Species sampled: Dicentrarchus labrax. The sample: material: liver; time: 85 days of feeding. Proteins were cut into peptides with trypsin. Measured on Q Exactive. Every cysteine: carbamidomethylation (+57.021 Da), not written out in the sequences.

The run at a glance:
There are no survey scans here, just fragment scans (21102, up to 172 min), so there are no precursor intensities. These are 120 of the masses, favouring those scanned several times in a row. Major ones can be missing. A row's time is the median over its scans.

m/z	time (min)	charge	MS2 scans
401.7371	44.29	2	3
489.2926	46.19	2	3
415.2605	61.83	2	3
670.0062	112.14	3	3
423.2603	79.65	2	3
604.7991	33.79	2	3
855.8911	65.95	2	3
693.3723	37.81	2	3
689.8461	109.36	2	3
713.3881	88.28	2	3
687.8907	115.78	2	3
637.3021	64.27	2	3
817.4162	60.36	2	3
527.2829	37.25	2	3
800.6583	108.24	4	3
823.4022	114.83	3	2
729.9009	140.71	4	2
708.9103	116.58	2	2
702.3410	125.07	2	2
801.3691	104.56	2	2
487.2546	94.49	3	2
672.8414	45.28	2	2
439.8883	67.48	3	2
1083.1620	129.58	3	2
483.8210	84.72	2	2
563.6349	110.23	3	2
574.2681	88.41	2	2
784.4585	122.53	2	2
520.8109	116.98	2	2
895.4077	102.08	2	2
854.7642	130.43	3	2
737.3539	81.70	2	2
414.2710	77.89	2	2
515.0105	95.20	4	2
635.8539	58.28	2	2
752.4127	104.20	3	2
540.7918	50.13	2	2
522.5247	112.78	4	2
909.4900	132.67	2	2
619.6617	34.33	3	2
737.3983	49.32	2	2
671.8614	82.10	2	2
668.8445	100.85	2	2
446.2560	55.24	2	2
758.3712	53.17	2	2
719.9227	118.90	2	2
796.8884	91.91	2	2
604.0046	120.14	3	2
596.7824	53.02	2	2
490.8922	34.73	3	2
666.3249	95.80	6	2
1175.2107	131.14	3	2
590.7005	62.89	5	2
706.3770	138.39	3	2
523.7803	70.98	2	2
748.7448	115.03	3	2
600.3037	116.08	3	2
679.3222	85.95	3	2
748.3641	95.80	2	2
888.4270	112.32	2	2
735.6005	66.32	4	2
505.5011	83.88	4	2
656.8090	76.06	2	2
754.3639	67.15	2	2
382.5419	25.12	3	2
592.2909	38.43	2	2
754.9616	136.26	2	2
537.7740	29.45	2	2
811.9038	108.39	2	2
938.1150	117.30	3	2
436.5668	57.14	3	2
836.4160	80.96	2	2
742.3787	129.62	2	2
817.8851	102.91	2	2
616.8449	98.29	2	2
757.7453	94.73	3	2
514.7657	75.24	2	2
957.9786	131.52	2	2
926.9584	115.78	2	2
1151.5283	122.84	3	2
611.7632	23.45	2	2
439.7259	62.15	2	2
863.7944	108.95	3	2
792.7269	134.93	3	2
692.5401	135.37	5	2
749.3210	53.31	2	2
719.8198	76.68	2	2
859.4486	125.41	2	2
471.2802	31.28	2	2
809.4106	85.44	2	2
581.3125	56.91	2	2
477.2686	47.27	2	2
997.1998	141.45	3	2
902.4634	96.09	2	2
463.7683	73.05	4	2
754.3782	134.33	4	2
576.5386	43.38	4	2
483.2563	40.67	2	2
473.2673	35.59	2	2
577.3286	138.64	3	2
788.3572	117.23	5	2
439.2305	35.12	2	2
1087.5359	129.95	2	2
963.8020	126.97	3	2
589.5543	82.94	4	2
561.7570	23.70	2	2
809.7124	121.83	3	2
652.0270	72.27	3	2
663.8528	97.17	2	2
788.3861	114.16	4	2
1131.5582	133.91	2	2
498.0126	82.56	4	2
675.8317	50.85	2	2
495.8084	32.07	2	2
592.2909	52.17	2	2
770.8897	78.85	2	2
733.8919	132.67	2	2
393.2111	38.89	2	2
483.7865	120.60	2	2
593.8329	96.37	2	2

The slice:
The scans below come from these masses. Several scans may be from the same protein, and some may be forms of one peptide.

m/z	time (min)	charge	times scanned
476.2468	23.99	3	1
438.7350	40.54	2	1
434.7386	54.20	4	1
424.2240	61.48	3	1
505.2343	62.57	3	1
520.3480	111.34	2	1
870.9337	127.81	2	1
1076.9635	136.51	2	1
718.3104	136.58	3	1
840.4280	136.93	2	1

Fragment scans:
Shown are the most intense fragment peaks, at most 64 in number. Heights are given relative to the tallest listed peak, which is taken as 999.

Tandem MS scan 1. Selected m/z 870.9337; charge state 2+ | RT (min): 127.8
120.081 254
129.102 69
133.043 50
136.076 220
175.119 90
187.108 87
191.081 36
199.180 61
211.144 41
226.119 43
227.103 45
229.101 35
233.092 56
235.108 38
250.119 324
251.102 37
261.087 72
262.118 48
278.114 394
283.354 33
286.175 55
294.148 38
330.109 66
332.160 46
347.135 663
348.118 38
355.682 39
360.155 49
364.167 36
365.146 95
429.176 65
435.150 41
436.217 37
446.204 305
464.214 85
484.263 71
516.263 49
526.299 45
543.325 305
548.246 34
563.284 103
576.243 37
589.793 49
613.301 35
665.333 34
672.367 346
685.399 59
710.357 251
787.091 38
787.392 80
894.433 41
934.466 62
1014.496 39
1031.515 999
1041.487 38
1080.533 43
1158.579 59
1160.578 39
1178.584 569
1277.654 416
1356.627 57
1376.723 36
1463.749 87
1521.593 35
Matched peaks: 120.081 [F immonium], 136.076 [Y immonium], 175.119 [y1+], 187.108 [internal SV], 211.144 [internal PL], 227.103 [internal EP], 233.092 [internal YS-H2O], 250.119 [a2+], 251.102 [internal YS], 261.087 [b2-NH3+], 278.114 [b2+], 286.175 [internal SVV], 347.135 [b3-H2O+], 348.118 [b3-NH3+], 360.155 [internal PFD], 365.146 [b3+], 436.217 [a4+], 446.204 [b4-H2O+], 464.214 [b4+], 516.263 [y9++], 526.299 [y5-NH3+], 543.325 [y5+], 563.284 [b5+], 589.793 [y10++], 672.367 [y6+], 710.357 [b6+], 787.392 [y7+], 934.466 [y8+], 1014.496 [y9-NH3+], 1031.515 [y9+], 1160.578 [y10-H2O+], 1178.584 [y10+], 1277.654 [y11+], 1376.723 [y12+], 1463.749 [y13+]
Best candidate: NYSVVFPFDEPLASR (0.99)

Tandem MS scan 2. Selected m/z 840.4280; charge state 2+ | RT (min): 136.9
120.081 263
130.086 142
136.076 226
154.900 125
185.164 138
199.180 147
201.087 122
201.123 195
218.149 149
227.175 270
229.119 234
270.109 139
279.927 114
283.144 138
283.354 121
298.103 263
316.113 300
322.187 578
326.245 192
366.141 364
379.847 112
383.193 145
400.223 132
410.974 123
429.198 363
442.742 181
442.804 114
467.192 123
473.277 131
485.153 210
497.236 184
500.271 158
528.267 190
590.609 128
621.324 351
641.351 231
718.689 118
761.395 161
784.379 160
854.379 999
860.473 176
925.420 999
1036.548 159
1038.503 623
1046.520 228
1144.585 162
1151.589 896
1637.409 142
Matched peaks: 120.081 [F immonium], 199.180 [internal LL-CO], 201.087 [b2+], 201.123 [internal TV], 227.175 [internal LL], 229.119 [internal DL], 298.103 [b3-H2O+], 316.113 [b3+], 322.187 [y2+], 326.245 [internal LVL], 429.198 [b4+], 500.271 [a5+], 528.267 [b5+], 641.351 [b6+], 854.379 [y7+], 925.420 [y8+], 1038.503 [y9+], 1151.589 [y10+]
Best candidate: EADLVLLAGTVCDFR at M+1 (0.99)

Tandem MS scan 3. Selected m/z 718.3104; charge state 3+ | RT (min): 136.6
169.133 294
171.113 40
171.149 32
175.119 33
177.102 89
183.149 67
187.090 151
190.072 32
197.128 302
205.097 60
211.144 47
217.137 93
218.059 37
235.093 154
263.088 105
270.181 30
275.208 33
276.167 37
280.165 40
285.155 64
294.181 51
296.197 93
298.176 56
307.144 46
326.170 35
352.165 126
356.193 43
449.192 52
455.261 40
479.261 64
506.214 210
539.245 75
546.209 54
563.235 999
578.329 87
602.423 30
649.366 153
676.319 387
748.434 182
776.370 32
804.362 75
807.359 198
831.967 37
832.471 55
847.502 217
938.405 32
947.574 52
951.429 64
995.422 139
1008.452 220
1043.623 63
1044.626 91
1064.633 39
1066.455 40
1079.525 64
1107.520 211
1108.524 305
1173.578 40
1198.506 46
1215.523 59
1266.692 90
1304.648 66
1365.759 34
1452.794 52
Matched peaks: 175.119 [y1+], 177.102 [a2+], 205.097 [b2+], 285.155 [internal LGGG], 352.165 [b3+], 449.192 [y4+], 506.214 [y5+], 546.209 [y6-NH3+], 563.235 [y6+], 676.319 [y7+], 807.359 [y8+], 938.405 [y9+], 995.422 [y10+], 1066.455 [y11+], 1198.506 [b12-NH3+], 1215.523 [b12+]
Best candidate: GFFLGCGFNSAGMMLGGGCGR (0.99)
Further peaks fit a co-eluting peptide: MMLDPLSVSDSEVFTIIKK (3+), giving 263.088 [b2+], 275.208 [y2+], 602.423 [y5+], 1064.633 [y9+], 1266.692 [y11+], 1365.759 [y12+], 1452.794 [y13+]

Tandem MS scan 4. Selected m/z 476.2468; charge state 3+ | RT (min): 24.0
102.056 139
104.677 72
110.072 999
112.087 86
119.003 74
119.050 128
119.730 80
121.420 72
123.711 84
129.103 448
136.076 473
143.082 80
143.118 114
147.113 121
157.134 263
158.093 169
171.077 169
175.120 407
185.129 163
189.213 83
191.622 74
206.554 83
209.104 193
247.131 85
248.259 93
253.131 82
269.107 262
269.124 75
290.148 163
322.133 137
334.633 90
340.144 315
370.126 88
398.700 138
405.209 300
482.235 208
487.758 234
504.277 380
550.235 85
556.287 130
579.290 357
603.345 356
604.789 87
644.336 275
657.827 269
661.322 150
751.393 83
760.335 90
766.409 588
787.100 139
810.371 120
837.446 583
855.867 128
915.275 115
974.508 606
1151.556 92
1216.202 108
Matched peaks: 102.056 [E immonium], 110.072 [H immonium], 112.087 [R-NH3 immonium], 136.076 [Y immonium], 157.134 [a2+], 158.093 [y1-NH3+], 175.120 [y1+], 185.129 [b2+], 209.104 [internal HA], 269.107 [internal MH], 340.144 [internal AMH], 405.209 [y3+], 487.758 [y8++], 504.277 [y4+], 556.287 [y9++], 603.345 [y5+], 661.322 [b6+], 766.409 [y6+], 837.446 [y7+], 974.508 [y8+]
Best candidate: IAMHHAYVVTER (0.99)

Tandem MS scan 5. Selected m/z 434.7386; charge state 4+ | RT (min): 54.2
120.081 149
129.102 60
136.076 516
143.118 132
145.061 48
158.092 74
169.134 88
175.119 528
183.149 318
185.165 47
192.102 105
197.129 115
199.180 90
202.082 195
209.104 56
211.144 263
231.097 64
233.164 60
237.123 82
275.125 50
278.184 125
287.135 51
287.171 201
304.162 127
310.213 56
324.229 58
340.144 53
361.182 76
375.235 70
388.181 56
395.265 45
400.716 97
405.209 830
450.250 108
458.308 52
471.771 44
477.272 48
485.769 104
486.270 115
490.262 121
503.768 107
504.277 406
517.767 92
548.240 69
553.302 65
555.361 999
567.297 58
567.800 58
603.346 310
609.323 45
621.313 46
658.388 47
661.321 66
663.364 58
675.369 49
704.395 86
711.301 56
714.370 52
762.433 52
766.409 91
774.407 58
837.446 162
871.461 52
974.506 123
Against scan 4, this peptide measures about 309.21 Da heavier. Shared peaks include that scan's y1+, y3+, y4+, y5+, y6+, y7+ and y8+.
Matched peaks: 136.076 [Y immonium], 158.092 [y1-NH3+], 169.134 [a2+], 175.119 [y1+], 183.149 [internal PL-CO], 197.129 [b2+], 209.104 [internal HA], 211.144 [internal PL], 231.097 [internal TE], 275.125 [internal HH], 287.135 [y2-NH3+], 304.162 [y2+], 310.213 [b3+], 324.229 [internal PLI], 340.144 [internal AMH], 388.181 [y3-NH3+], 395.265 [internal PLIA], 405.209 [y3+], 450.250 [b8++], 485.769 [b9++], 486.270 [y4-H2O+], 504.277 [y4+], 567.297 [b10++], 567.800 [b10++ M+1], 603.346 [y5+], 663.364 [internal PLIAMH], 762.433 [b7+], 766.409 [y6+], 837.446 [y7+], 974.506 [y8+]
Best candidate: VPLIAMHHAYVVTER (0.99)

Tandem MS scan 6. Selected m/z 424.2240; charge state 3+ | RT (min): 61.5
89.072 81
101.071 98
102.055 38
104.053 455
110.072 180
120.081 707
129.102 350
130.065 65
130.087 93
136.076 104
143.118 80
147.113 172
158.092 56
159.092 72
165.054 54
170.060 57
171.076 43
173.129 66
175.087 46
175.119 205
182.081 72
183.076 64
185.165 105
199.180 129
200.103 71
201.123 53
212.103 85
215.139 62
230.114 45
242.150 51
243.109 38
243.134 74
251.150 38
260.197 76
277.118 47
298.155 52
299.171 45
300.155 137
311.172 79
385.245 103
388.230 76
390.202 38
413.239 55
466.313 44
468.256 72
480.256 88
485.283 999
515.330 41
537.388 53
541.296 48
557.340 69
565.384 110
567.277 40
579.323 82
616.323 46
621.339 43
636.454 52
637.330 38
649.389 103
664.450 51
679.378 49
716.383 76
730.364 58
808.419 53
Matched peaks: 101.071 [Q immonium], 102.055 [E immonium], 104.053 [M immonium], 158.092 [y1-NH3+], 175.119 [y1+], 215.139 [a2+], 243.134 [b2+], 299.171 [internal GIQ], 300.155 [b3+], 311.172 [internal PNV], 385.245 [a4+], 388.230 [y3+], 413.239 [b4+], 468.256 [y4-NH3+], 485.283 [y4+], 541.296 [b5+], 616.323 [y5+], 637.330 [b6-H2O+], 730.364 [y6+]
Best candidate: IEGIQNMPNVR (0.99)

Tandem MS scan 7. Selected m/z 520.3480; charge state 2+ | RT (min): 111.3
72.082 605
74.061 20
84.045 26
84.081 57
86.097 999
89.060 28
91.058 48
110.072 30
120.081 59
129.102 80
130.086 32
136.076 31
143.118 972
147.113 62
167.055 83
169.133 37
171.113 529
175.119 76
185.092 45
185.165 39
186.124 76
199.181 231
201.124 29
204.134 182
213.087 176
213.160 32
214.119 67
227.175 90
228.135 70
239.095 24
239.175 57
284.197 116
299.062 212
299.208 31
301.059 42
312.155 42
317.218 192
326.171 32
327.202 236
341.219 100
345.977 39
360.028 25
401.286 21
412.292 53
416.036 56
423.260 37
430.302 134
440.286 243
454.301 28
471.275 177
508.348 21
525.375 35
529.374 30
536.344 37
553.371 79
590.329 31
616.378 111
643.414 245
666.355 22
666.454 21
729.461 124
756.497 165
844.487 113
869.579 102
Matched peaks: 72.082 [V immonium], 84.081 [K-NH3 immonium], 86.097 [L/I immonium], 129.102 [y1-H2O+], 130.086 [y1-NH3+], 143.118 [a2+], 147.113 [y1+], 171.113 [b2+], 185.165 [internal VL-CO], 186.124 [y2-H2O+], 199.181 [internal LL-CO], 204.134 [y2+], 213.160 [internal VL], 214.119 [internal NV], 227.175 [internal LL], 228.135 [internal LN], 284.197 [b3+], 299.208 [y3-H2O+], 317.218 [y3+], 327.202 [internal LNV], 341.219 [internal LLN], 412.292 [y4-H2O+], 430.302 [y4+], 440.286 [internal VLLN], 529.374 [y5+], 643.414 [y6+], 756.497 [y7+], 869.579 [y8+]
Best candidate: AVLLNVLIGK (0.99)

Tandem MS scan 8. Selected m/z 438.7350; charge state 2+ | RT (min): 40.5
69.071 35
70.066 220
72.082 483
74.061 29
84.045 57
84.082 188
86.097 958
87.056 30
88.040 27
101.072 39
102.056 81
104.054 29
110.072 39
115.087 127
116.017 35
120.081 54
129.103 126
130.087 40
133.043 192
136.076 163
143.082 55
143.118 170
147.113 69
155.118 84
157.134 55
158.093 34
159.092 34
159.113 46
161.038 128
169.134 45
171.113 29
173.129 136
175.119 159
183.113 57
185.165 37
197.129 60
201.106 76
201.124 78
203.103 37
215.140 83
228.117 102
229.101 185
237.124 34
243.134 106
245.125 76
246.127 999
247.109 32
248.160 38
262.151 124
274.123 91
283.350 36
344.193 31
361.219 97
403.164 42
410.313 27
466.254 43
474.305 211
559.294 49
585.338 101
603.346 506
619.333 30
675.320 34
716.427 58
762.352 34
Matched peaks: 72.082 [V immonium], 84.045 [E-H2O immonium], 86.097 [L/I immonium], 102.056 [E immonium], 133.043 [a1+], 158.093 [y1-NH3+], 175.119 [y1+], 215.140 [internal IE-CO], 243.134 [internal IE], 245.125 [y2-NH3+], 246.127 [a2+], 262.151 [y2+], 274.123 [b2+], 344.193 [y3-NH3+], 361.219 [y3+], 403.164 [b3+], 474.305 [y4+], 585.338 [y5-H2O+], 603.346 [y5+], 716.427 [y6+]
Best candidate: CIELVSR (0.99)

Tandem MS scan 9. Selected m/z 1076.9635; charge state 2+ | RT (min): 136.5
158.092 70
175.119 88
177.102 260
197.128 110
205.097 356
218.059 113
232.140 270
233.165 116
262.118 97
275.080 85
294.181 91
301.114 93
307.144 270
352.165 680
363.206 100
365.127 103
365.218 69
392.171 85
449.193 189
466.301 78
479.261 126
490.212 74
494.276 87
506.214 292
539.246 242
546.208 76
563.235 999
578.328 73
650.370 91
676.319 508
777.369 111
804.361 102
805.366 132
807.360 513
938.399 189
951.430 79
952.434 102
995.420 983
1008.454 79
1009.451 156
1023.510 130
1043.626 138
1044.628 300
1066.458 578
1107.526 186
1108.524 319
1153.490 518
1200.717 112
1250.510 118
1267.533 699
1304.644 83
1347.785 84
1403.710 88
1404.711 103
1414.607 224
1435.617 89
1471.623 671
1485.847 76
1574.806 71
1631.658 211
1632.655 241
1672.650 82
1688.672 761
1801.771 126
Same neutral mass as scan 3, in a different charge state and at about the same time. Recurring here: scan 3's y4+, y5+, y6+, y7+, y8+, y9+, y10+ and y11+.
Matched peaks: 158.092 [y1-NH3+], 175.119 [y1+], 177.102 [a2+], 205.097 [b2+], 218.059 [internal GC], 232.140 [y2+], 262.118 [internal FN], 275.080 [internal GCG], 352.165 [b3+], 365.127 [internal CGF], 392.171 [y3+], 449.193 [y4+], 506.214 [y5+], 546.208 [y6-NH3+], 563.235 [y6+], 676.319 [y7+], 807.360 [y8+], 938.399 [y9+], 995.420 [y10+], 1066.458 [y11+], 1153.490 [y12+], 1250.510 [y13-NH3+], 1267.533 [y13+], 1414.607 [y14+], 1471.623 [y15+], 1631.658 [y16+], 1632.655 [y16+ M+1], 1688.672 [y17+], 1801.771 [y18+]
Best candidate: GFFLGCGFNSAGMMLGGGCGR (0.99)

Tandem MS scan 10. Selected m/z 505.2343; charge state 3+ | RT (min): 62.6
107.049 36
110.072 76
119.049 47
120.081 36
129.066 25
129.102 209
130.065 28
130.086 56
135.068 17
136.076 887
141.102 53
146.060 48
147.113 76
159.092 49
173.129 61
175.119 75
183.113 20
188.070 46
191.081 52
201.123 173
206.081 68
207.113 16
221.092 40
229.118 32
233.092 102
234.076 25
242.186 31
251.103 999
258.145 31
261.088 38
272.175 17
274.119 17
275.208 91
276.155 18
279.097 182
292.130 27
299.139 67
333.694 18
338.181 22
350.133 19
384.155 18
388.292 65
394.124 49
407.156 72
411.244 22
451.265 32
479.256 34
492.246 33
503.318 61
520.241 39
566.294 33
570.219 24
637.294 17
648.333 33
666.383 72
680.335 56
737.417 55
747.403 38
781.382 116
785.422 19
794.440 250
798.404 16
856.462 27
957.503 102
Matched peaks: 129.066 [internal GA], 129.102 [y1-H2O+], 130.086 [y1-NH3+], 136.076 [Y immonium], 147.113 [y1+], 201.123 [internal DI-CO], 221.092 [internal YG], 229.118 [internal DI], 242.186 [internal IK], 251.103 [a2+], 261.088 [b2-H2O+], 275.208 [y2+], 279.097 [b2+], 292.130 [internal YGA], 333.694 [y5++], 350.133 [internal AYD], 384.155 [internal YYG], 388.292 [y3+], 394.124 [b3+], 407.156 [internal GAYD], 479.256 [y8++], 503.318 [y4+], 666.383 [y5+], 737.417 [y6+], 794.440 [y7+], 957.503 [y8+]
Best candidate: DYDYYGAYDIKK (0.99)

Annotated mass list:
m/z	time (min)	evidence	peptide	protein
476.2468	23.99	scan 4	IAMHHAYVVTER	sardh
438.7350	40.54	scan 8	CIELVSR	2-hydroxyacyl-CoA lyase 2 (A0A8C4EM05)
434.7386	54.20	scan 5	VPLIAMHHAYVVTER	sardh
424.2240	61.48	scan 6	IEGIQNMPNVR	sardh
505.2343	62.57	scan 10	DYDYYGAYDIKK	sardh
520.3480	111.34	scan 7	AVLLNVLIGK	2-hydroxyacyl-CoA lyase 2 (A0A8C4EM05)
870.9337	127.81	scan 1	NYSVVFPFDEPLASR	sardh
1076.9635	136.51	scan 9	GFFLGCGFNSAGMMLGGGCGR	sardh
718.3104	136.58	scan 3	GFFLGCGFNSAGMMLGGGCGR	sardh
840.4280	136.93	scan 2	EADLVLLAGTVCDFR at M+1	2-hydroxyacyl-CoA lyase 2 (A0A8C4EM05)

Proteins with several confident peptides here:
- Scans 1, 3, 4, 5, 6, 9 and 10: 6 peptides of Sarcosine dehydrogenase, mitochondrial (sardh, A0A8C4IHZ6). These scans cover residues 283-308, 399-419, 464-478 and 518-529 of its 916 residues.
- Scans 2, 7 and 8: 3 peptides of 2-hydroxyacyl-CoA lyase 2 (A0A8C4EM05). These scans cover residues 276-282, 343-357 and 613-622 of its 632 residues.